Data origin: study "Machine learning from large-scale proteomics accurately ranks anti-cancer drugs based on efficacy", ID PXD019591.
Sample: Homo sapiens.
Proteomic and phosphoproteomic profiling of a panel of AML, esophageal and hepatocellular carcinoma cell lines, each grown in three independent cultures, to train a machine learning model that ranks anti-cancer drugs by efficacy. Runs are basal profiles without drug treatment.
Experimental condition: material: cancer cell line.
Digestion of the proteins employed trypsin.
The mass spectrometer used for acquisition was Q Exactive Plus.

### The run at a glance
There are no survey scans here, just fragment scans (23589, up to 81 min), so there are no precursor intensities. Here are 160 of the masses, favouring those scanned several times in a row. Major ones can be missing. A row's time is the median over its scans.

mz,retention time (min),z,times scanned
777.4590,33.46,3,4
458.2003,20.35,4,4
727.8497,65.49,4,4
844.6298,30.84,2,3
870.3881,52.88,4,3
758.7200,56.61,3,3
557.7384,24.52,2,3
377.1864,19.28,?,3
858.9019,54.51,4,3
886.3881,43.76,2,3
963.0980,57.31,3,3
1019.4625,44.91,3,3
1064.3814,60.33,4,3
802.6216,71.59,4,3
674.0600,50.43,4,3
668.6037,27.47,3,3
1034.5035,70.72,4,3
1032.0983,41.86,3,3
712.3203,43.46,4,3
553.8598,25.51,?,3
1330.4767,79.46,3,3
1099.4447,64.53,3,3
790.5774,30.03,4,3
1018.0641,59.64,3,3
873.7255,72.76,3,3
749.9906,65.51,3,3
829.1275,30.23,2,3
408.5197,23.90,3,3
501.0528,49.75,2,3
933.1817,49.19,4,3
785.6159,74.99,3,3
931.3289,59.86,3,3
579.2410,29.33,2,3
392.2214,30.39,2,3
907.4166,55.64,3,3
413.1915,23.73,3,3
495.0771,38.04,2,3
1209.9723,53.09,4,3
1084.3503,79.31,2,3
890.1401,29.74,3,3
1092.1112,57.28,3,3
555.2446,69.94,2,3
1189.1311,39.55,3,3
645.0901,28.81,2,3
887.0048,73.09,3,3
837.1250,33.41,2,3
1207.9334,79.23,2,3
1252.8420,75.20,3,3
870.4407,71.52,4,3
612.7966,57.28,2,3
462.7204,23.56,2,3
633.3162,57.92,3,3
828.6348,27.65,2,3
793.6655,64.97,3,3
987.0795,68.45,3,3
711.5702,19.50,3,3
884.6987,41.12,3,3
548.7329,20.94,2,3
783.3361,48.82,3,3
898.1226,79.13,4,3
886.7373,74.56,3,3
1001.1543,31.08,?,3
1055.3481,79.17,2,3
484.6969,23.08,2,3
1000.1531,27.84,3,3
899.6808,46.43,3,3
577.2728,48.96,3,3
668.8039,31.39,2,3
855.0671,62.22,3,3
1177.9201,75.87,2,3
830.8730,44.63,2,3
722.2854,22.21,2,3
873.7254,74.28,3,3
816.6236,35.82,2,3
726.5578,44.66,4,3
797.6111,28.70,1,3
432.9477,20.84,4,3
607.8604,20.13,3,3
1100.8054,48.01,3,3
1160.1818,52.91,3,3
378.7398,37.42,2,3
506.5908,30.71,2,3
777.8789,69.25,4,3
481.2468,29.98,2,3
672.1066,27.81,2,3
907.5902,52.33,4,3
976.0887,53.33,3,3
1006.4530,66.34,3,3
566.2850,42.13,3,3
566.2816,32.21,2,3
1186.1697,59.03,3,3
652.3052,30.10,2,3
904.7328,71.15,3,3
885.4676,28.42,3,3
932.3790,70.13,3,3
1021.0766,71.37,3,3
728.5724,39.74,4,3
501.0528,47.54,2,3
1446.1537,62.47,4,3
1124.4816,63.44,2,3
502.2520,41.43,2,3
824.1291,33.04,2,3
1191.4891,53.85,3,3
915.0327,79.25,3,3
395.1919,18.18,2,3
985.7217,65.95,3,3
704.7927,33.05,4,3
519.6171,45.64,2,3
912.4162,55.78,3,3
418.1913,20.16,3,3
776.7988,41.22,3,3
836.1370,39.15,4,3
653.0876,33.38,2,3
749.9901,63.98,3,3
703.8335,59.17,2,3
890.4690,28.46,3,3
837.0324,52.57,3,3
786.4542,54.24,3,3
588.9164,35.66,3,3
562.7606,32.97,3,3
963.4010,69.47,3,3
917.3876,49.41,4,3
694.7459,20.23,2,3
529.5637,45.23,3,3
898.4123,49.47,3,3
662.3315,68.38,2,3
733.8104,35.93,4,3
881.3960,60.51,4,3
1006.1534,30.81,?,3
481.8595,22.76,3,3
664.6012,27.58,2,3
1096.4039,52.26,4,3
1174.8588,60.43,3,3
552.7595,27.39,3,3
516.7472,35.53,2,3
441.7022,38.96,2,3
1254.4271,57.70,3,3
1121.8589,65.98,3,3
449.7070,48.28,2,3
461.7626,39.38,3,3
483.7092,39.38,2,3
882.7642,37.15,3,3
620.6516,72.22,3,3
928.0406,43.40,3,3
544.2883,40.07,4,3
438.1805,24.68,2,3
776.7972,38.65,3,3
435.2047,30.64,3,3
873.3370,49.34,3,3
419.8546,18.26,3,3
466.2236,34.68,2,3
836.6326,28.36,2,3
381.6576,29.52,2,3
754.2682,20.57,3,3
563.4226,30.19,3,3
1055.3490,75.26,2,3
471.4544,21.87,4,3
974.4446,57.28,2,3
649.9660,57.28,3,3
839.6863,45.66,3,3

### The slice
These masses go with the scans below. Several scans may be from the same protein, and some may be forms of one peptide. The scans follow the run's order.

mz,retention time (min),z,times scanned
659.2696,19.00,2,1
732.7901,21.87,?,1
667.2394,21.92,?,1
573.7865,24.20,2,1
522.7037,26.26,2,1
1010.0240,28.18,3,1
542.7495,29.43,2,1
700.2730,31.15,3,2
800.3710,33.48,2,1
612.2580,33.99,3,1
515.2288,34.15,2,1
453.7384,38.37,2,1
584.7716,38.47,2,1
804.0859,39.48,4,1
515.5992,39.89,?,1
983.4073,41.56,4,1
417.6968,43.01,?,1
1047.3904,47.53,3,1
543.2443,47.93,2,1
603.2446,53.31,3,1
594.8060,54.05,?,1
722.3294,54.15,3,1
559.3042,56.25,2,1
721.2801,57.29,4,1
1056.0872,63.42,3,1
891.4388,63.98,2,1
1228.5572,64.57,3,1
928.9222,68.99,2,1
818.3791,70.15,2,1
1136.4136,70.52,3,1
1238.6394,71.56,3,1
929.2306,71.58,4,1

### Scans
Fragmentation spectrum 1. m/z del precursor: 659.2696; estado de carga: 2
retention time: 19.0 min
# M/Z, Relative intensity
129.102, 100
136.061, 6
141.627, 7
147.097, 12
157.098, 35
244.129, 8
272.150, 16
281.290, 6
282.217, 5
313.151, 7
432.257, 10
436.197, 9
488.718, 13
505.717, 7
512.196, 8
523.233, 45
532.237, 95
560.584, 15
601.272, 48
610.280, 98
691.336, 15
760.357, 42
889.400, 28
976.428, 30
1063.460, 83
Proposed peptide: GVSSES[+79.9663]SGDREK
Confidence: strong
Other candidates: none
Interpreted peaks:
432.257: y3
691.336: y6
157.098: b2
244.129: b3
760.357: y7-H3PO4
889.400: y8-H3PO4
976.428: y9-H3PO4
488.718: y9-H3PO4++
1063.460: y10-H3PO4
532.237: y10-H3PO4++
313.151: b4-H2O
129.102: a2
610.280: precursor-H3PO4++

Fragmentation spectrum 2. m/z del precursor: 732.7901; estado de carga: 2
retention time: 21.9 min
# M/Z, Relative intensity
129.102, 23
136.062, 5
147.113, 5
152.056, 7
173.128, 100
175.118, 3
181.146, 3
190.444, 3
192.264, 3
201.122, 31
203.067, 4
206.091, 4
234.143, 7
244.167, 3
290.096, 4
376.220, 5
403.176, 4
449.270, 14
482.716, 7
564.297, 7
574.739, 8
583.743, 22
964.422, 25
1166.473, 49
Proposed peptide: SLSDS[+79.9663]ESDDSKSK
Confidence: weak
Other candidates: SLSDSES[+79.9663]DDSKSK - weak
Same sequence; the site is what is uncertain.
Interpreted peaks (top candidate):
147.113: y1
234.143: y2
449.270: y4
564.297: y5
201.122: b2
403.176: b4
129.102: y1-H2O
964.422: y9-H3PO4
482.716: y9-H3PO4++
1166.473: y11-H3PO4
583.743: y11-H3PO4++
173.128: a2
203.067: int(SD)

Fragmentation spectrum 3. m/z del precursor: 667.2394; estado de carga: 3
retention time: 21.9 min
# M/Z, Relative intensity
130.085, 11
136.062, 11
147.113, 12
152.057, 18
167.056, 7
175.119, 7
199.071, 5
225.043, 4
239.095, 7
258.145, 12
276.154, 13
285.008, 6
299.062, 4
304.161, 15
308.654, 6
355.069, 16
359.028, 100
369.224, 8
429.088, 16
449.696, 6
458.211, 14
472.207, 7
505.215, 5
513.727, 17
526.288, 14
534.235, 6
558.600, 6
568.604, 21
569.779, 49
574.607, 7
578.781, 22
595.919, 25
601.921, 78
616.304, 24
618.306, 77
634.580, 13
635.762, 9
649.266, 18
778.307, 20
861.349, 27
Proposed peptide: KRSEDES[+79.9663]ET[+79.9663]EDEEEK
Confidence: very strong
Other candidates: none
Interpreted peaks:
147.113: y1
276.154: y2
534.235: y4
649.266: y5
778.307: y6
616.304: b5
308.654: b5++
130.085: y1-NH3
258.145: y2-H2O
861.349: y7-H3PO4
472.207: b8-H3PO4++
634.580: precursor-H3PO4+++

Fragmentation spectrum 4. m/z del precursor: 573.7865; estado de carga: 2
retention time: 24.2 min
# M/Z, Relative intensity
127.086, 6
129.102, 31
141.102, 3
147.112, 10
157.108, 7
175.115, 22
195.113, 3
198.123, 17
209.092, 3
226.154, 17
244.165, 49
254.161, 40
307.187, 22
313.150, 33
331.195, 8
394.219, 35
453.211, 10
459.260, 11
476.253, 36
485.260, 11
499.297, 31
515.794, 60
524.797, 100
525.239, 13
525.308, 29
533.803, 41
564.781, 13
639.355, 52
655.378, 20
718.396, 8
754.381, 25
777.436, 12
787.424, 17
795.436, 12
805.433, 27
Proposed peptide: RPAS[+79.9663]PVAGSPK
Confidence: very strong
Other candidates: none
Interpreted peaks:
147.112: y1
244.165: y2
331.195: y3
459.260: y5
655.378: y7
254.161: b2
129.102: y1-H2O
226.154: y2-H2O
795.436: y9-H3PO4
307.187: b3-H2O
394.219: b4-H3PO4
718.396: b8-H3PO4
805.433: b9-H3PO4
524.797: precursor-H3PO4++
564.781: precursor-H2O++
313.150: int(AGSP)

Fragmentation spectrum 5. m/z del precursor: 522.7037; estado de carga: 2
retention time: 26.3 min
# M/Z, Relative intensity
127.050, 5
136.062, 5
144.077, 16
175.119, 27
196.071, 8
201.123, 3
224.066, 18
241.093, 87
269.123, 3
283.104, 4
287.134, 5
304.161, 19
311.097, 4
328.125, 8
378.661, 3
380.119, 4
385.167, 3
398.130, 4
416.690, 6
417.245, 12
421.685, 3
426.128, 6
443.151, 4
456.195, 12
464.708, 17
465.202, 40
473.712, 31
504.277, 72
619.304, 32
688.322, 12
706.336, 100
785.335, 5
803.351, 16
Proposed peptide: S[+79.9663]GNSDSIER
Confidence: very strong
Other candidates: none
Interpreted peaks:
175.119: y1
304.161: y2
417.245: y3
504.277: y4
619.304: y5
706.336: y6
287.134: y2-NH3
688.322: y6-H2O
803.351: y7-NH3
127.050: b2-H3PO4
241.093: b3-H3PO4
328.125: b4-H3PO4
443.151: b5-H3PO4
473.712: precursor-H3PO4++
201.123: int(SI)

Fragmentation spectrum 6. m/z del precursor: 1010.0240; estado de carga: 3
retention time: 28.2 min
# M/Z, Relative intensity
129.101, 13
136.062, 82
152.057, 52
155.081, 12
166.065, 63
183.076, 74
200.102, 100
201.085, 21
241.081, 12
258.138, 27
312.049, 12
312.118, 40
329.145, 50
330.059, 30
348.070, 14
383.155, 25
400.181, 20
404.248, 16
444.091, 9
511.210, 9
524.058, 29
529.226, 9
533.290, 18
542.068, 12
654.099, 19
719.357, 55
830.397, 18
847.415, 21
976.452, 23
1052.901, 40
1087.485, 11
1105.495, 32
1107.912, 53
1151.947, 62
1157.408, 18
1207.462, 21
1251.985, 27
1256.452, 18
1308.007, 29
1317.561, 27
Proposed peptide: AQEAEAQS[+79.9663]EDDDEDT[+79.9663]EEEQGEEKEK
Confidence: strong
Other candidates: none
Interpreted peaks:
404.248: y3
533.290: y4
719.357: y6
847.415: y7
976.452: y8
1105.495: y9
200.102: b2
329.145: b3
400.181: b4
529.226: b5
129.101: y1-H2O
830.397: y7-NH3
1087.485: y9-H2O
1317.561: y11-H3PO4
183.076: b2-NH3
312.118: b3-NH3
383.155: b4-NH3
511.210: b5-H2O
201.085: int(EA)

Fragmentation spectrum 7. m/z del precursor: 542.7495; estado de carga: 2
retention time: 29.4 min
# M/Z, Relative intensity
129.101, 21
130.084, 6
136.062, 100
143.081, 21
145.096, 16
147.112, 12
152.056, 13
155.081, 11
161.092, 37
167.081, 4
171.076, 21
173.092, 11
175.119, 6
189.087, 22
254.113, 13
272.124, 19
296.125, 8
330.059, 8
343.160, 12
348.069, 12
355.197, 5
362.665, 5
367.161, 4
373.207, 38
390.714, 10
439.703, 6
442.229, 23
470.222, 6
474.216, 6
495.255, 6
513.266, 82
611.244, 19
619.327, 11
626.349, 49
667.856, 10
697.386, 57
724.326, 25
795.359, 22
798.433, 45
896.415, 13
Proposed peptide: TSTAIAS[+79.9663]PEK
Confidence: very strong
Other candidates: none
Interpreted peaks:
147.112: y1
373.207: y3
611.244: y5
724.326: y6
362.665: y6++
795.359: y7
896.415: y8
189.087: b2
129.101: y1-H2O
130.084: y1-NH3
355.197: y3-H2O
442.229: y4-H3PO4
513.266: y5-H3PO4
626.349: y6-H3PO4
697.386: y7-H3PO4
798.433: y8-H3PO4
439.703: y8-H2O++
171.076: b2-H2O
272.124: b3-H2O
343.160: b4-H2O
161.092: a2
145.096: int(TA-CO)
155.081: int(TA-H2O)
173.092: int(TA)

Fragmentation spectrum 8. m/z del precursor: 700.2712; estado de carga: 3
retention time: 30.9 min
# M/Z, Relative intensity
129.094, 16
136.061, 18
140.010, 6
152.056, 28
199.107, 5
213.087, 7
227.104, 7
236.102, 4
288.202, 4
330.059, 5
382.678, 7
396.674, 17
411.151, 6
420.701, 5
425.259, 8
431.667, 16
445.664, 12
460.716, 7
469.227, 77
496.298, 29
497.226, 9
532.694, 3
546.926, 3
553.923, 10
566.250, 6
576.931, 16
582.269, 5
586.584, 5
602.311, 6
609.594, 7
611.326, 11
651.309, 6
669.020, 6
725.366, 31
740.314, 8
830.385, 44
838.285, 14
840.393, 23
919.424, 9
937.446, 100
Proposed peptide: SSS[+79.9663]PC[+57.0215]RT[+79.9663]PEPDNDAHLR
Confidence: weak
Other candidates: S[+79.9663]SSPC[+57.0215]RT[+79.9663]PEPDNDAHLR - very weak; SS[+79.9663]SPC[+57.0215]RT[+79.9663]PEPDNDAHLR - very weak
Same sequence; the site is what is uncertain.
Interpreted peaks (top candidate):
288.202: y2
425.259: y3
496.298: y4
611.326: y5
725.366: y6
840.393: y7
420.701: y7++
937.446: y8
469.227: y8++
582.269: y10++
586.584: y14+++
460.716: y8-NH3++
830.385: y14-H3PO4++
838.285: b7-H3PO4
532.694: b9-H3PO4++
199.107: int(PE-CO)
213.087: int(PD)
227.104: int(PE)

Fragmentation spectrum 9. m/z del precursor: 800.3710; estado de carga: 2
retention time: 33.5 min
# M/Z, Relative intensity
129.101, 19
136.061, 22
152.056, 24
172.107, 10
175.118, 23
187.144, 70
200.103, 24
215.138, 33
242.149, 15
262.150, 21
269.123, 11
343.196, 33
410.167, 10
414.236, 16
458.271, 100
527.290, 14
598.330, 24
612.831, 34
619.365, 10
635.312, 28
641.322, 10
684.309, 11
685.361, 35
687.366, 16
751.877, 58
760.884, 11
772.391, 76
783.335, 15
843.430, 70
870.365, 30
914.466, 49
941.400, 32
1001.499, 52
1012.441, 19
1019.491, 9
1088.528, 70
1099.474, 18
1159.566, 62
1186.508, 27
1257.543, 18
Proposed peptide: TLQASSAASSAS[+79.9663]PVSR
Confidence: very strong
Other candidates: none
Interpreted peaks:
175.118: y1
262.150: y2
458.271: y4
783.335: y7
870.365: y8
941.400: y9
1012.441: y10
1099.474: y11
1186.508: y12
1257.543: y13
215.138: b2
343.196: b3
414.236: b4
527.290: y5-H3PO4
598.330: y6-H3PO4
685.361: y7-H3PO4
772.391: y8-H3PO4
843.430: y9-H3PO4
914.466: y10-H3PO4
1001.499: y11-H3PO4
1088.528: y12-H3PO4
1159.566: y13-H3PO4
641.322: b7-H2O
187.144: a2
172.107: int(QA-CO)
200.103: int(QA)
242.149: int(LQ)

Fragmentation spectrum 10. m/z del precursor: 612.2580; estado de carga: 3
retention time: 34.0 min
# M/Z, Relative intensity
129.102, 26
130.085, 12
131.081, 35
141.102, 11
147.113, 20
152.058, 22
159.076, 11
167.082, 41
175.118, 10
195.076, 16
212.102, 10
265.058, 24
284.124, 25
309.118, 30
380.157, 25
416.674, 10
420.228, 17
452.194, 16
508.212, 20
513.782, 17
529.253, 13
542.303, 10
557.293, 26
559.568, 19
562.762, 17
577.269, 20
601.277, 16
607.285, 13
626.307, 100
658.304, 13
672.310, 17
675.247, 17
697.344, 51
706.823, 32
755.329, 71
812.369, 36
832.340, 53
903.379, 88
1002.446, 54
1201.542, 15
Proposed peptide: SAPS[+79.9663]PNAQVAC[+57.0215]DHC[+57.0215]LK
Confidence: very strong
Other candidates: none
Interpreted peaks:
147.113: y1
420.228: y3
557.293: y4
672.310: y5
832.340: y6
416.674: y6++
903.379: y7
452.194: y7++
1002.446: y8
1201.542: y10
601.277: y10++
658.304: y11++
706.823: y12++
559.568: y14+++
159.076: b2
129.102: y1-H2O
130.085: y1-NH3
607.285: b7-H3PO4
131.081: a2
212.102: int(PN)
265.058: int(PS[+79.9663])
675.247: int(PS[+79.9663]PNAQ)

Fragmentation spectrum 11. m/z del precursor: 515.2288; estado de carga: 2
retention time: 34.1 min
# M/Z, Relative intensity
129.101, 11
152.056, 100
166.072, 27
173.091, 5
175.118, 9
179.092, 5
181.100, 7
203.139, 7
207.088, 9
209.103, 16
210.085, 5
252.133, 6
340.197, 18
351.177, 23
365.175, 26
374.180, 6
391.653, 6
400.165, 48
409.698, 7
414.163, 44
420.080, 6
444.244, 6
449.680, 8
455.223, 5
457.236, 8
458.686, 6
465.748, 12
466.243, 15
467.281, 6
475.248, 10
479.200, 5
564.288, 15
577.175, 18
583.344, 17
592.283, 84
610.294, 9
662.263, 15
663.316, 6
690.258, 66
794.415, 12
Proposed peptide: HS[+79.9663]ASNLHAL
Confidence: strong
Other candidates: none
Interpreted peaks:
203.139: y2
340.197: y3
577.175: b5
690.258: b6
414.163: b7++
449.680: b8++
794.415: y8-H3PO4
207.088: b2-H3PO4
479.200: b5-H3PO4
592.283: b6-H3PO4
365.175: b7-H3PO4++
662.263: a6
466.243: precursor-H3PO4++
209.103: int(HA)

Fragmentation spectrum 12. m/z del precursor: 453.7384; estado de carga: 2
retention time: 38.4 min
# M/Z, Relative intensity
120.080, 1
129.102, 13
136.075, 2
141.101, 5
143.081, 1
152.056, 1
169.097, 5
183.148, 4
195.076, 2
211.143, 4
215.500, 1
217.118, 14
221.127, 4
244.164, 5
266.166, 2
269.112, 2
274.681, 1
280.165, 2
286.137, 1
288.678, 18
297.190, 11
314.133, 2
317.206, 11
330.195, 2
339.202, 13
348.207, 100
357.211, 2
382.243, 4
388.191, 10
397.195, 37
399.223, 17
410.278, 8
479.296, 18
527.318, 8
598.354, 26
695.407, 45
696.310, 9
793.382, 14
Proposed peptide: IPAKLS[+79.9663]PT
Confidence: very strong
Other candidates: none
Interpreted peaks:
217.118: y2
793.382: y7
397.195: y7++
211.143: b2
410.278: b4
286.137: y3-H3PO4
399.223: y4-H3PO4
527.318: y5-H3PO4
598.354: y6-H3PO4
695.407: y7-H3PO4
348.207: y7-H3PO4++
388.191: y7-H2O++
183.148: a2
141.101: int(PA-CO)
169.097: int(PA)
297.190: int(PAK)

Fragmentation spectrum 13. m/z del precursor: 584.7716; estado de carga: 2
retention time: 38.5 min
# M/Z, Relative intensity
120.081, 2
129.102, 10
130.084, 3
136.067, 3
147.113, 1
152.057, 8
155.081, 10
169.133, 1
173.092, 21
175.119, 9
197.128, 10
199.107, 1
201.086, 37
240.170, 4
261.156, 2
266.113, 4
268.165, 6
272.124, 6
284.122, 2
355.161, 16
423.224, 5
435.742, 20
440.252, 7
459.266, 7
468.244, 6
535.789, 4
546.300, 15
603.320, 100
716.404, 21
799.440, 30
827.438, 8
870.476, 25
Proposed peptide: AEAT[+79.9663]LGSGNLR
Confidence: very strong
Other candidates: none
Interpreted peaks:
175.119: y1
459.266: y4
546.300: y5
603.320: y6
716.404: y7
201.086: b2
272.124: b3
799.440: y8-H3PO4
870.476: y9-H3PO4
435.742: y9-H3PO4++
355.161: b4-H3PO4
468.244: b5-H3PO4
173.092: a2

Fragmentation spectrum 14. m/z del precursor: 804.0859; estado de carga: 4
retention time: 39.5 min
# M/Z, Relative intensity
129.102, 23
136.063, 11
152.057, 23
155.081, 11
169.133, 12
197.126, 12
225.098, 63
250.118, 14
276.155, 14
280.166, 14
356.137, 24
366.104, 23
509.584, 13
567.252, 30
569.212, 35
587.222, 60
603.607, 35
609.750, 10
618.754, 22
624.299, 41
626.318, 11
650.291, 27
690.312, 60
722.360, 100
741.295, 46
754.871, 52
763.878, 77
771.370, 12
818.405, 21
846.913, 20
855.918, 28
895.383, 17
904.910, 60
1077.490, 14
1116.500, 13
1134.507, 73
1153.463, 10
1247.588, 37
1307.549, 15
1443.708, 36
Proposed peptide: SHMSGSPGPGGS[+79.9663]NTAPST[+79.9663]PVIGGSDKPGMEEK
Confidence: weak
Other candidates: SHMSGSPGPGGSNT[+79.9663]APST[+79.9663]PVIGGSDKPGMEEK - weak
Same sequence; the site is what is uncertain.
Interpreted peaks (top candidate):
276.155: y2
690.312: y6
818.405: y7
1077.490: y10
1134.507: y11
1247.588: y12
624.299: y12++
1443.708: y14
722.360: y14++
904.910: y17++
603.607: y17+++
225.098: b2
356.137: b3
587.222: b6
741.295: b8
129.102: y1-H2O
1116.500: y11-H2O
763.878: y15-H3PO4++
855.918: y17-H3PO4++
569.212: b6-H2O
618.754: b14-H3PO4++
1307.549: b15-H3PO4
155.081: int(PG)
366.104: int(PST[+79.9663])

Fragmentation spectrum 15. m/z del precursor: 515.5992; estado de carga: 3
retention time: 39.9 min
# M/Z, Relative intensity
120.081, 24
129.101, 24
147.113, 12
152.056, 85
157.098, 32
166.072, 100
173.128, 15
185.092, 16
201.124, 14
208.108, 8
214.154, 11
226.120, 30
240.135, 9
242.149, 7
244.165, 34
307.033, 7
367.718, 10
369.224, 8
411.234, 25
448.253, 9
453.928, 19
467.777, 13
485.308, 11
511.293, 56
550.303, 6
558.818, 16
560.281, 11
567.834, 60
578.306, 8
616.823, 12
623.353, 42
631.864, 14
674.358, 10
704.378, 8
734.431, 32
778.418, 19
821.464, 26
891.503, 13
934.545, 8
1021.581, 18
Proposed peptide: SPQLSLSPRPAS[+79.9663]PK
Confidence: very strong
Other candidates: none
Interpreted peaks:
147.113: y1
244.165: y2
560.281: y10++
616.823: y11++
185.092: b2
129.101: y1-H2O
734.431: y7-H3PO4
367.718: y7-H3PO4++
821.464: y8-H3PO4
411.234: y8-H3PO4++
934.545: y9-H3PO4
467.777: y9-H3PO4++
1021.581: y10-H3PO4
511.293: y10-H3PO4++
567.834: y11-H3PO4++
631.864: y12-H3PO4++
157.098: a2
173.128: int(LS-CO)
201.124: int(LS)
214.154: int(QL-CO)
226.120: int(PQ)
242.149: int(QL)

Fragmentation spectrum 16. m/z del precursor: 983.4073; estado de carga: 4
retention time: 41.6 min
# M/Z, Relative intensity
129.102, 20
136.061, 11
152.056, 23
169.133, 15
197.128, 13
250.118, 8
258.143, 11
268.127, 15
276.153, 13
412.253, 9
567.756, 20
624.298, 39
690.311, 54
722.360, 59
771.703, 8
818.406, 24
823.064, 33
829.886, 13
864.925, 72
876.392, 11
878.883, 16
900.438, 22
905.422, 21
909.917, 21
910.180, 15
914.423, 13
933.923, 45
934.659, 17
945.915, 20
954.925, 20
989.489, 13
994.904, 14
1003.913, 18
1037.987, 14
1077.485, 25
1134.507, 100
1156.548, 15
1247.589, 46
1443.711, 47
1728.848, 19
Proposed peptide: KTS[+79.9663]IKS[+79.9663]HMS[+79.9663]GS[+79.9663]PGPGGSNTAPSTPVIGGSDKPGMEEK
Confidence: very weak
Other candidates: KTS[+79.9663]IKS[+79.9663]HMSGS[+79.9663]PGPGGS[+79.9663]NTAPSTPVIGGSDKPGMEEK - very weak; KTS[+79.9663]IKSHMS[+79.9663]GS[+79.9663]PGPGGS[+79.9663]NTAPSTPVIGGSDKPGMEEK - very weak; KTSIKS[+79.9663]HMS[+79.9663]GS[+79.9663]PGPGGS[+79.9663]NTAPSTPVIGGSDKPGMEEK - very weak
Same sequence; the site is what is uncertain.
Interpreted peaks (top candidate):
276.153: y2
690.311: y6
818.406: y7
1077.485: y10
1134.507: y11
567.756: y11++
1247.589: y12
624.298: y12++
1443.711: y14
722.360: y14++
1728.848: y17
864.925: y17++
900.438: y18++
771.703: y24+++
823.064: y26+++
129.102: y1-H2O
258.143: y2-H2O
412.253: b4-H3PO4
169.133: int(PV-CO)
197.128: int(PV)

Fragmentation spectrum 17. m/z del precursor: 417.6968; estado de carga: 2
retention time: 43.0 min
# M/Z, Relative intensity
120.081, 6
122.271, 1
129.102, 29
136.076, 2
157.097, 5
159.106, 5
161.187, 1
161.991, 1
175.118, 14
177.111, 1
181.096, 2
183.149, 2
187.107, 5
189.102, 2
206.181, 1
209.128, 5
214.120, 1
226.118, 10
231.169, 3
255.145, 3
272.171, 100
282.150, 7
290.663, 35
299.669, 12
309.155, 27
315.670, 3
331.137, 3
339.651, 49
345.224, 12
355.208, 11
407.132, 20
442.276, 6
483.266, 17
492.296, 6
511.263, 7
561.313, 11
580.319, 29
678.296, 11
Proposed peptide: VGGAPT[+79.9663]PR
Confidence: moderate
Other candidates: none
Interpreted peaks:
175.118: y1
272.171: y2
678.296: y6
339.651: y6++
157.097: b2
214.120: b3
255.145: y2-NH3
355.208: y3-H3PO4
580.319: y6-H3PO4
290.663: y6-H3PO4++
331.137: y6-NH3++
129.102: a2
226.118: int(GAP)
407.132: int(GAPT[+79.9663])

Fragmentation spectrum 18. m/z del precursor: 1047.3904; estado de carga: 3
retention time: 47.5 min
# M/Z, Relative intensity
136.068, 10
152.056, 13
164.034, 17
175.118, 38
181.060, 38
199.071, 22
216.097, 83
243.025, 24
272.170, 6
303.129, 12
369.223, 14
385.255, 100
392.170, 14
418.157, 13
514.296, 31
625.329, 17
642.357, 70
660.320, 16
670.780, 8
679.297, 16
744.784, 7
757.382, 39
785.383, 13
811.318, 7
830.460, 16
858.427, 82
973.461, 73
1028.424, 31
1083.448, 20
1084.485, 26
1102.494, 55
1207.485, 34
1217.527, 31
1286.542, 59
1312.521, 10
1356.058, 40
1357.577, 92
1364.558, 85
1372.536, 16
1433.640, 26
Proposed peptide: SQSDLDDQHDYDS[+79.9663]VAS[+79.9663]DEDTDQEPLR
Confidence: moderate
Other candidates: SQSDLDDQHDY[+79.9663]DSVAS[+79.9663]DEDTDQEPLR - very weak
Same sequence; the site is what is uncertain.
Interpreted peaks (top candidate):
175.118: y1
385.255: y3
514.296: y4
642.357: y5
757.382: y6
858.427: y7
973.461: y8
1102.494: y9
1217.527: y10
216.097: b2
303.129: b3
418.157: b4
625.329: y5-NH3
1084.485: y9-H2O
1286.542: y11-H3PO4
1357.577: y12-H3PO4
679.297: y12-H3PO4++
199.071: b2-NH3
744.784: b13-H3PO4++

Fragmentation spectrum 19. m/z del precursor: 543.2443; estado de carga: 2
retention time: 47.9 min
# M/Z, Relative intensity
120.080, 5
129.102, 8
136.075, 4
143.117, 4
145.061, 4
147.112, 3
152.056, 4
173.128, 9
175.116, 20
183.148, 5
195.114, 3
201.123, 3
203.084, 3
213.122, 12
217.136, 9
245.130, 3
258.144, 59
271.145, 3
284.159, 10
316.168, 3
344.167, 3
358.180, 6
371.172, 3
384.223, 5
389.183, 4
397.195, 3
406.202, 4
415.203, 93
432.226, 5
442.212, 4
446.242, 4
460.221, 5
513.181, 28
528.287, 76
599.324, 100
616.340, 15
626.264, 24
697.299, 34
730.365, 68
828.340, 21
Proposed peptide: SGLMALGNS[+79.9663]R
Confidence: very strong
Other candidates: none
Interpreted peaks:
175.116: y1
513.181: y4
626.264: y5
697.299: y6
828.340: y7
145.061: b2
258.144: b3
389.183: b4
460.221: b5
358.180: y3-H3PO4
415.203: y4-H3PO4
528.287: y5-H3PO4
599.324: y6-H3PO4
730.365: y7-H3PO4
371.172: b4-H2O
442.212: b5-H2O
432.226: a5
203.084: int(MA)
217.136: int(LM-CO)
245.130: int(LM)
316.168: int(LMA)

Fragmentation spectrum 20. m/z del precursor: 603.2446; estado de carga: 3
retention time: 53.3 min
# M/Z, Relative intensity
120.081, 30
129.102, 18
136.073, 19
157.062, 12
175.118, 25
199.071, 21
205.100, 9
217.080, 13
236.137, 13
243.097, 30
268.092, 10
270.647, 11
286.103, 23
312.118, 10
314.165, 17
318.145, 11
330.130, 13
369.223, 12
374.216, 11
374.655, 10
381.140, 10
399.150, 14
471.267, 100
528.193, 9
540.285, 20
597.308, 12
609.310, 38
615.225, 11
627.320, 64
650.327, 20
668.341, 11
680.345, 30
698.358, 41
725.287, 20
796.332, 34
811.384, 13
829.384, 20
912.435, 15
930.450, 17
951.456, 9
Proposed peptide: [+42.0106]-AESSESFTMASS[+79.9663]PAQR
Confidence: very strong
Other candidates: none
Interpreted peaks:
175.118: y1
374.216: y3
471.267: y4
236.137: y4++
725.287: y6
796.332: y7
243.097: b2
330.130: b3
540.285: y5-H3PO4
270.647: y5-H3PO4++
627.320: y6-H3PO4
314.165: y6-H3PO4++
698.358: y7-H3PO4
930.450: y9-H3PO4
312.118: b3-H2O
399.150: b4-H2O
528.193: b5-H2O
615.225: b6-H2O
199.071: int(ES-H2O)
217.080: int(ES)
120.081: imm F

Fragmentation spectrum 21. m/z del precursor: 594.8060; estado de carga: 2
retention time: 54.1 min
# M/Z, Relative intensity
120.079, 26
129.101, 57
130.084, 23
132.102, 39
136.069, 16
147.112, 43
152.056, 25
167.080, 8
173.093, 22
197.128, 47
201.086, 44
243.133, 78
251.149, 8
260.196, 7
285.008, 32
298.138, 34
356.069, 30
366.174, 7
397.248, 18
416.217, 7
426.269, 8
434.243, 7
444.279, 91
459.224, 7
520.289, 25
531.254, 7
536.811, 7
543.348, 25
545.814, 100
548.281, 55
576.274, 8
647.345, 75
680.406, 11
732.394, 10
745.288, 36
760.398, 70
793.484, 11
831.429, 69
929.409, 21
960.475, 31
Proposed peptide: S[+79.9663]LDLHVPSLK
Confidence: very strong
Other candidates: none
Interpreted peaks:
147.112: y1
260.196: y2
444.279: y4
543.348: y5
680.406: y6
793.484: y7
397.248: y7++
929.409: b8
129.101: y1-H2O
130.084: y1-NH3
426.269: y4-H2O
298.138: b3-H3PO4
548.281: b5-H3PO4
647.345: b6-H3PO4
831.429: b8-H3PO4
416.217: b8-H3PO4++
545.814: precursor-H3PO4++
197.128: int(VP)
251.149: int(LH)
366.174: int(DLH)

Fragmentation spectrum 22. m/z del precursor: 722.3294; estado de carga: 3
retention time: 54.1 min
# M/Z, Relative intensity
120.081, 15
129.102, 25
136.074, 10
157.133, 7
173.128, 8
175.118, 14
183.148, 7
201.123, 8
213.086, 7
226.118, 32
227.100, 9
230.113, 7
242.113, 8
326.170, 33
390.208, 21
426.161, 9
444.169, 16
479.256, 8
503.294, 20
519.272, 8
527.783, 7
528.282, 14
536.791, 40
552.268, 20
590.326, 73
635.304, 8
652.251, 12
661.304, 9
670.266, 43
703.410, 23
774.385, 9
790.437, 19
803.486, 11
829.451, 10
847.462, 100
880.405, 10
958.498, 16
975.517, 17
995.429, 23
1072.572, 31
Proposed peptide: SDTGT[+79.9663]PEPLDPQGSLSLSQR
Confidence: weak
Other candidates: S[+79.9663]DTGTPEPLDPQGSLSLSQR - weak; SDT[+79.9663]GTPEPLDPQGSLSLSQR - very weak
Same sequence; the site is what is uncertain.
Interpreted peaks (top candidate):
175.118: y1
390.208: y3
503.294: y4
590.326: y5
703.410: y6
790.437: y7
847.462: y8
975.517: y9
1072.572: y10
536.791: y10++
829.451: y8-H2O
958.498: y9-NH3
479.256: y9-H2O++
527.783: y10-H2O++
528.282: y10-NH3++
444.169: b5-H3PO4
670.266: b7-H3PO4
880.405: b9-H3PO4
995.429: b10-H3PO4
173.128: int(SL-CO)
201.123: int(SL)
213.086: int(DP)
226.118: int(PQ)
326.170: int(PLD)
552.268: int(PEPLD)

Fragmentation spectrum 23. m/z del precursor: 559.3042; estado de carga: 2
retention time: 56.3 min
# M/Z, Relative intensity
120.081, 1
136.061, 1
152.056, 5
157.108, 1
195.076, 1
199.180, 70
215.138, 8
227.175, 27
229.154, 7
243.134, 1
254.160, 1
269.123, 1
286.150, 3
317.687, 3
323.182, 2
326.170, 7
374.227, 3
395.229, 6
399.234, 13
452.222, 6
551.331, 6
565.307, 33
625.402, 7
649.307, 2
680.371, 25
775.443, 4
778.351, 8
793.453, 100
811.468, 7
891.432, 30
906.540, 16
Proposed peptide: LLLERPS[+79.9663]PI
Confidence: very strong
Other candidates: none
Interpreted peaks:
229.154: y2
649.307: y5
778.351: y6
891.432: y7
227.175: b2
625.402: b5
395.229: y4-H3PO4
551.331: y5-H3PO4
680.371: y6-H3PO4
793.453: y7-H3PO4
906.540: y8-H3PO4
199.180: a2
215.138: int(LE-CO)
243.134: int(LE)
254.160: int(RP)
286.150: int(ER)
399.234: int(LER)

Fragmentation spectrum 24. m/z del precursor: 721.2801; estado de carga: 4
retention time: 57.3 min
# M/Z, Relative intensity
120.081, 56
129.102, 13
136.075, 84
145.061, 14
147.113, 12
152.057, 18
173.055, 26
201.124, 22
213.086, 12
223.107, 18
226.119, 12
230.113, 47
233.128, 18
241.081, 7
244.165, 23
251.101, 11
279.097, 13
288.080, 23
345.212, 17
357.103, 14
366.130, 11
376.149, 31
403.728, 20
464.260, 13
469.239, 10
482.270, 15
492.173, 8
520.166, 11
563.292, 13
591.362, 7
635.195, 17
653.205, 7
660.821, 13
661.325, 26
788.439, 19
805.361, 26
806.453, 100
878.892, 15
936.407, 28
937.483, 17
Proposed peptide: DGDSYDPYDFS[+79.9663]DTEEEMPQVHTPK
Confidence: moderate
Other candidates: DGDSYDPYDFSDT[+79.9663]EEEMPQVHTPK - very weak
Same sequence; the site is what is uncertain.
Interpreted peaks (top candidate):
147.113: y1
244.165: y2
345.212: y3
482.270: y4
806.453: y7
403.728: y7++
937.483: y8
173.055: b2
288.080: b3
653.205: b6
129.102: y1-H2O
464.260: y4-H2O
233.128: y4-NH3++
788.439: y7-H2O
805.361: y14-H3PO4++
878.892: y15-H3PO4++
936.407: y16-H3PO4++
357.103: b4-H2O
520.166: b5-H2O
635.195: b6-H2O
145.061: a2
213.086: int(DP)
223.107: int(SY-CO)
226.119: int(PQ)
251.101: int(SY)
279.097: int(YD)
366.130: int(DSY)
376.149: int(YDP)
563.292: int(PQVHT)
120.081: imm F
136.075: imm Y

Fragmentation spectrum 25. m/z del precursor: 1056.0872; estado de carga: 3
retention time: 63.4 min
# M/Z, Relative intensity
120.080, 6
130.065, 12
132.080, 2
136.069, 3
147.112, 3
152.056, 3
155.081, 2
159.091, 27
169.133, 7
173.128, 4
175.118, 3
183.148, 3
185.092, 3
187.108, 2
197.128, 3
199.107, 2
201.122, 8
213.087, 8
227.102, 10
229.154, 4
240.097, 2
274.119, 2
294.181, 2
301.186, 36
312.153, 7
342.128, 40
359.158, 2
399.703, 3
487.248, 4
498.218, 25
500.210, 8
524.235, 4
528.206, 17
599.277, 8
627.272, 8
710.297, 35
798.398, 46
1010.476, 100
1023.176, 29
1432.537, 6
Proposed peptide: SLETGQDS[+79.9663]EDDSGEPEDWVPDPVDADPGK
Confidence: very weak
Other candidates: SLETGQDSEDDS[+79.9663]GEPEDWVPDPVDADPGK - very weak; SLET[+79.9663]GQDSEDDSGEPEDWVPDPVDADPGK - very weak; S[+79.9663]LETGQDSEDDSGEPEDWVPDPVDADPGK - very weak
Same sequence; the site is what is uncertain.
Interpreted peaks (top candidate):
147.112: y1
301.186: y3
487.248: y5
798.398: y8
399.703: y8++
1010.476: y10
201.122: b2
187.108: y2-NH3
312.153: b3-H2O
1432.537: b14-H3PO4
173.128: a2
155.081: int(PG)
169.133: int(VP-CO)
185.092: int(PD-CO)
197.128: int(VP)
199.107: int(EP-CO)
213.087: int(PD)
227.102: int(EP)
342.128: int(PED)
498.218: int(PVDAD)
524.235: int(PDPVD)
528.206: int(PEDW)
627.272: int(PEDWV)
159.091: imm W

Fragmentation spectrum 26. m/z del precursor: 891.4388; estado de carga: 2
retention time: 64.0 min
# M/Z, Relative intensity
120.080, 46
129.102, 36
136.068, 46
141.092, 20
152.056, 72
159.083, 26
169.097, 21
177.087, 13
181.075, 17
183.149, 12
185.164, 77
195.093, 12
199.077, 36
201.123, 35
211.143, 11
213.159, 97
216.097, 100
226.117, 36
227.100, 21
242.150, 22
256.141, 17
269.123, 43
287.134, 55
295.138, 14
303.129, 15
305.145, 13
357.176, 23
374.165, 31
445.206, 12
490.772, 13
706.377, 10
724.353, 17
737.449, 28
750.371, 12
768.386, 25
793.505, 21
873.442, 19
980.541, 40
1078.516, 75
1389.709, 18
Proposed peptide: VIVGSLS[+79.9663]VQDLQASQSA
Confidence: moderate
Other candidates: VIVGS[+79.9663]LSVQDLQASQSA - very weak
Same sequence; the site is what is uncertain.
Interpreted peaks (top candidate):
177.087: y2
305.145: y3
213.159: b2
1078.516: b10
287.134: y3-H2O
374.165: y4-H2O
445.206: y5-H2O
737.449: b8-H3PO4
980.541: b10-H3PO4
185.164: a2
303.129: int(SQS)
357.176: int(QDL)

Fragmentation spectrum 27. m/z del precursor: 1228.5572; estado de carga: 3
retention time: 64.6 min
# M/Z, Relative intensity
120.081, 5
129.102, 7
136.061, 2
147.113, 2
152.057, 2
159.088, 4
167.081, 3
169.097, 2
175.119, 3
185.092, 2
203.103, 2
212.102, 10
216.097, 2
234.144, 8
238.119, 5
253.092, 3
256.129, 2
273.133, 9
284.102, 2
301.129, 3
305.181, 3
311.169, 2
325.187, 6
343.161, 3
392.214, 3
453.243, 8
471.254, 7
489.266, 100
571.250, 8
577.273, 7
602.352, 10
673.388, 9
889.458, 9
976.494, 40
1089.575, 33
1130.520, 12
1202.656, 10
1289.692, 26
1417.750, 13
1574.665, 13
Proposed peptide: NWEDNTEKLEDAESS[+79.9663]NPNLQSLLSTDALPSASK
Confidence: moderate
Other candidates: NWEDNTEKLEDAES[+79.9663]SNPNLQSLLSTDALPSASK - very weak
Same sequence; the site is what is uncertain.
Interpreted peaks (top candidate):
147.113: y1
234.144: y2
305.181: y3
392.214: y4
489.266: y5
602.352: y6
673.388: y7
889.458: y9
976.494: y10
1089.575: y11
1202.656: y12
1289.692: y13
1417.750: y14
301.129: b2
1130.520: b9
1574.665: b13
129.102: y1-H2O
471.254: y5-H2O
284.102: b2-NH3
273.133: a2
167.081: int(PS-H2O)
185.092: int(PS)
212.102: int(NP)
216.097: int(NT)
238.119: int(PSA-H2O)
256.129: int(PSA)
325.187: int(PNL)
343.161: int(PSAS)
453.243: int(PNLQ)

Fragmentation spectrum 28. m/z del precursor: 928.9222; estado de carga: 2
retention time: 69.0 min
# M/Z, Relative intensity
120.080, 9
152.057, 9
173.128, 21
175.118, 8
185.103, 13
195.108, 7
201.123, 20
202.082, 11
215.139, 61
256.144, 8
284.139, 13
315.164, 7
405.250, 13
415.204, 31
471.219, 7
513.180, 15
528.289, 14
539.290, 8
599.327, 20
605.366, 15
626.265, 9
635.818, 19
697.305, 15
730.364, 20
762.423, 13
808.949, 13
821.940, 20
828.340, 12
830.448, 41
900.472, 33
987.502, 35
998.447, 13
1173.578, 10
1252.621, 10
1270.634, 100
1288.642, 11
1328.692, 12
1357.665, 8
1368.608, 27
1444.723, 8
Compared with scan 19, this peptide measures about 771.36 Da heavier. The peaks in common include that scan's y1, y4, y5, y6 and y7.
Proposed peptide: SLNSSPWSGLMALGNS[+79.9663]R
Confidence: very strong
Other candidates: none
Interpreted peaks:
175.118: y1
513.180: y4
626.265: y5
697.305: y6
828.340: y7
471.219: y8++
998.447: y9
1368.608: y12
201.123: b2
315.164: b3
415.204: y4-H3PO4
528.289: y5-H3PO4
599.327: y6-H3PO4
730.364: y7-H3PO4
900.472: y9-H3PO4
987.502: y10-H3PO4
1173.578: y11-H3PO4
1270.634: y12-H3PO4
635.818: y12-H3PO4++
1357.665: y13-H3PO4
173.128: a2
202.082: int(NS)
256.144: int(PW-CO)
284.139: int(PW)

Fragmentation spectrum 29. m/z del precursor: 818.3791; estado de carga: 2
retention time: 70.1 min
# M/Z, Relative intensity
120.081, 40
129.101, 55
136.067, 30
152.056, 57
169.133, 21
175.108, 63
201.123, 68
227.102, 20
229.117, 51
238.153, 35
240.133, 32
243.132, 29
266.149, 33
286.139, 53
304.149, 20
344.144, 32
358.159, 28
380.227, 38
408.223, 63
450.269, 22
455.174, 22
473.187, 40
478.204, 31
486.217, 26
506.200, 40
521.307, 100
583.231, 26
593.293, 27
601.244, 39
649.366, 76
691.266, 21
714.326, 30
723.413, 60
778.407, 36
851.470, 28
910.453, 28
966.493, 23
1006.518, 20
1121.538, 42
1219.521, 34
Proposed peptide: AAS[+79.9663]PVLQEDIDIEGV
Confidence: very strong
Other candidates: none
Interpreted peaks:
175.108: y2
304.149: y3
506.200: b5
1219.521: b11
286.139: y3-H2O
408.223: b5-H3PO4
521.307: b6-H3PO4
649.366: b7-H3PO4
778.407: b8-H3PO4
1006.518: b10-H3PO4
1121.538: b11-H3PO4
478.204: a5
344.144: int(DID)
358.159: int(EDI)
473.187: int(EDID)
486.217: int(LQED)

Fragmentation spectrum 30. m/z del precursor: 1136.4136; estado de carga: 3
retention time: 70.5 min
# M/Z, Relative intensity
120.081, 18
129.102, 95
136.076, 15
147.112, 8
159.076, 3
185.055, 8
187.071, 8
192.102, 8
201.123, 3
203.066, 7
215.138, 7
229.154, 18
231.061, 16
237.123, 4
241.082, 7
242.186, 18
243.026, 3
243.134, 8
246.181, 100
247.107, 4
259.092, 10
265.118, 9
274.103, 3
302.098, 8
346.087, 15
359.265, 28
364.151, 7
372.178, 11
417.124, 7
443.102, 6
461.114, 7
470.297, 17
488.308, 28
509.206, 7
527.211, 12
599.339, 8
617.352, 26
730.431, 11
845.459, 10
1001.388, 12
Proposed peptide: YTFDFS[+79.9663]EEEDDDADDDDDDNNDLEELKV
Confidence: strong
Other candidates: none
Interpreted peaks:
246.181: y2
359.265: y3
488.308: y4
617.352: y5
730.431: y6
845.459: y7
265.118: b2
527.211: b4
229.154: y2-NH3
470.297: y4-H2O
599.339: y5-H2O
247.107: b2-H2O
509.206: b4-H2O
1001.388: b8-H3PO4
237.123: a2
159.076: int(DA-CO)
187.071: int(DA)
203.066: int(DD-CO)
215.138: int(LE-CO)
231.061: int(DD)
241.082: int(EE-H2O)
242.186: int(LK)
243.134: int(LE)
259.092: int(EE)
302.098: int(DDA)
346.087: int(DDD)
364.151: int(TFD)
372.178: int(LEE)
417.124: int(DDDA)
461.114: int(DDDD)
120.081: imm F
136.076: imm Y

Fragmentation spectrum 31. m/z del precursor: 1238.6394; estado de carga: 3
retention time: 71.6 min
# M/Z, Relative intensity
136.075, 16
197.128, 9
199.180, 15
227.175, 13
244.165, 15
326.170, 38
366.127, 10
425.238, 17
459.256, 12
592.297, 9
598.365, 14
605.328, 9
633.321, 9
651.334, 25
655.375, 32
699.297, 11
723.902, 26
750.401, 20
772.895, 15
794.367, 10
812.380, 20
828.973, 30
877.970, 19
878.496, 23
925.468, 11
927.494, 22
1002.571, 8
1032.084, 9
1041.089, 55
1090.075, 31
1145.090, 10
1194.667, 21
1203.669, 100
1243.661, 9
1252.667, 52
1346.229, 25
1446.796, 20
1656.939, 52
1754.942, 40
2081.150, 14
Proposed peptide: LLYSDYGIGEVPVEPLDVPLPSTIRPAS[+79.9663]PVAGSPK
Confidence: weak
Other candidates: LLYSDYGIGEVPVEPLDVPLPS[+79.9663]TIRPASPVAGSPK - very weak; LLYSDYGIGEVPVEPLDVPLPST[+79.9663]IRPASPVAGSPK - very weak
Same sequence; the site is what is uncertain.
Interpreted peaks (top candidate):
244.165: y2
459.256: y5
655.375: y7
772.895: y15++
1754.942: y17
877.970: y17++
927.494: y18++
1090.075: y21++
1252.667: y24++
227.175: b2
592.297: b5
812.380: b7
925.468: b8
1446.796: b27++
723.902: y15-H3PO4++
1656.939: y17-H3PO4
828.973: y17-H3PO4++
878.496: y18-H3PO4++
2081.150: y21-H3PO4
1041.089: y21-H3PO4++
1203.669: y24-H3PO4++
1243.661: y24-H2O++
1346.229: y27-H3PO4++
794.367: b7-H2O
199.180: a2
197.128: int(VP)
326.170: int(EVP)
366.127: int(YSD)
425.238: int(EVPV)
651.334: int(PVEPLD)
136.075: imm Y

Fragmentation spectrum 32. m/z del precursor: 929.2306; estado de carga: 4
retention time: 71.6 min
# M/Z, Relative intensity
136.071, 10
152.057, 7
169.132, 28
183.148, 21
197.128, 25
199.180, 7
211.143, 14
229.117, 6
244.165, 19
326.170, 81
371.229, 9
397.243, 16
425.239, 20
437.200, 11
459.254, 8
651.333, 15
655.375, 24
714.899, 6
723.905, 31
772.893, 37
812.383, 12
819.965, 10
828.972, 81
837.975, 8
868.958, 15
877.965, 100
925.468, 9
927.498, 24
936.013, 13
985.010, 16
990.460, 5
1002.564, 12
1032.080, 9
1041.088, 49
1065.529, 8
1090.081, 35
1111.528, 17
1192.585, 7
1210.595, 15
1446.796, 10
Compared with scan 4, this peptide measures about 2567.33 Da heavier. Recurring here: scan 4's y2, y5 and y7.
Proposed peptide: LLYSDYGIGEVPVEPLDVPLPSTIRPAS[+79.9663]PVAGSPK
Confidence: strong
Other candidates: none
Interpreted peaks:
244.165: y2
459.254: y5
655.375: y7
990.460: y10
772.893: y15++
877.965: y17++
927.498: y18++
985.010: y19++
1090.081: y21++
812.383: b7
925.468: b8
1111.528: b10
1210.595: b11
723.905: y15-H3PO4++
828.972: y17-H3PO4++
868.958: y17-H2O++
936.013: y19-H3PO4++
1041.088: y21-H3PO4++
1192.585: b11-H2O
199.180: a2
169.132: int(VP-CO)
183.148: int(PL-CO)
197.128: int(VP)
211.143: int(PL)
229.117: int(EV)
326.170: int(EVP)
425.239: int(EVPV)
651.333: int(PVEPLD)

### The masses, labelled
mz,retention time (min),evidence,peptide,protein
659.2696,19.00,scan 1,GVSSES[+79.9663]SGDREK,SF3B2
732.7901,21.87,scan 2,SLSDS[+79.9663]ESDDSKSK (site uncertain),CBX3
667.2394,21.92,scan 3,KRSEDES[+79.9663]ET[+79.9663]EDEEEK,MCM3
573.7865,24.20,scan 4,RPAS[+79.9663]PVAGSPK,COASY
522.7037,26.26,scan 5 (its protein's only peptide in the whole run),S[+79.9663]GNSDSIER,APTX (rests on one peptide)
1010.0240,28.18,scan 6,AQEAEAQS[+79.9663]EDDDEDT[+79.9663]EEEQGEEKEK,NOM1
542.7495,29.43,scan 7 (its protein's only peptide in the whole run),TSTAIAS[+79.9663]PEK,NOP58 (rests on one peptide)
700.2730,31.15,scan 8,SSS[+79.9663]PC[+57.0215]RT[+79.9663]PEPDNDAHLR (site uncertain),USP20
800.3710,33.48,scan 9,TLQASSAASSAS[+79.9663]PVSR,XRCC1
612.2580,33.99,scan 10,SAPS[+79.9663]PNAQVAC[+57.0215]DHC[+57.0215]LK,TRIM25
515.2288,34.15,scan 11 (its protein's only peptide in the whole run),HS[+79.9663]ASNLHAL,ZFP36L2 (rests on one peptide)
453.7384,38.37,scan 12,IPAKLS[+79.9663]PT,TIMELESS
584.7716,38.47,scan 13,AEAT[+79.9663]LGSGNLR,MOB1A (or a close relative)
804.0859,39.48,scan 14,SHMSGSPGPGGS[+79.9663]NTAPST[+79.9663]PVIGGSDKPGMEEK (site uncertain),ESYT2
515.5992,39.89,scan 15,SPQLSLSPRPAS[+79.9663]PK,WIZ
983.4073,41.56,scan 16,KTS[+79.9663]IKS[+79.9663]HMS[+79.9663]GS[+79.9663]PGPGGSNTAPSTPVIGGSDKPGMEEK (only a guess),"ESYT2, if the peptide is right"
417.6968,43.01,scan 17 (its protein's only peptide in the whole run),VGGAPT[+79.9663]PR (uncertain),"DBX2, if the peptide is right (rests on one peptide)"
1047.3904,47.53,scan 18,SQSDLDDQHDYDS[+79.9663]VAS[+79.9663]DEDTDQEPLR (site uncertain),GIT1
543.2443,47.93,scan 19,SGLMALGNS[+79.9663]R,STT3B
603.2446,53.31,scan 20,[+42.0106]-AESSESFTMASS[+79.9663]PAQR,MCM2
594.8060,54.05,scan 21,S[+79.9663]LDLHVPSLK,RTEL1
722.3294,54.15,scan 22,SDTGT[+79.9663]PEPLDPQGSLSLSQR (site uncertain),ARHGAP9
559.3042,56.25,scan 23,LLLERPS[+79.9663]PI,RBM15
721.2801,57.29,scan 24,DGDSYDPYDFS[+79.9663]DTEEEMPQVHTPK (site uncertain),MCM3
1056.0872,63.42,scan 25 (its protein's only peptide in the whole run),SLETGQDS[+79.9663]EDDSGEPEDWVPDPVDADPGK (site uncertain),ANAPC2 (rests on one peptide)
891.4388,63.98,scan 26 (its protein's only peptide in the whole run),VIVGSLS[+79.9663]VQDLQASQSA (site uncertain),SLC39A14 (rests on one peptide)
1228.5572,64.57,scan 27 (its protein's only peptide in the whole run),NWEDNTEKLEDAESS[+79.9663]NPNLQSLLSTDALPSASK (site uncertain),ASF1A (rests on one peptide)
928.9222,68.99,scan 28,SLNSSPWSGLMALGNS[+79.9663]R,STT3B
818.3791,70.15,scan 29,AAS[+79.9663]PVLQEDIDIEGV,XRCC1
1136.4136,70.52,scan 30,YTFDFS[+79.9663]EEEDDDADDDDDDNNDLEELKV,TOP2B
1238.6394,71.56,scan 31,LLYSDYGIGEVPVEPLDVPLPSTIRPAS[+79.9663]PVAGSPK (site uncertain),COASY
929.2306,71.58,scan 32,LLYSDYGIGEVPVEPLDVPLPSTIRPAS[+79.9663]PVAGSPK,COASY

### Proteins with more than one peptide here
- Scans 3 and 24: 2 peptides of DNA replication licensing factor MCM3 (MCM3, P25205). These scans cover residues 666-680 and 701-724 of its 808 residues.
- Scans 4, 31 and 32: 2 peptides of Bifunctional coenzyme A synthase (COASY, Q13057). These scans cover residues 151-185 of its 564 residues.
- Scans 9 and 29: 2 peptides of DNA repair protein XRCC1 (XRCC1, P18887). These scans cover residues 215-230 and 459-473 of its 633 residues.
- Scans 19 and 28: 2 peptides of Dolichyl-diphosphooligosaccharide--protein glycosyltransferase subunit STT3B (STT3B, Q8TCJ2). These scans cover residues 14-30 of its 826 residues.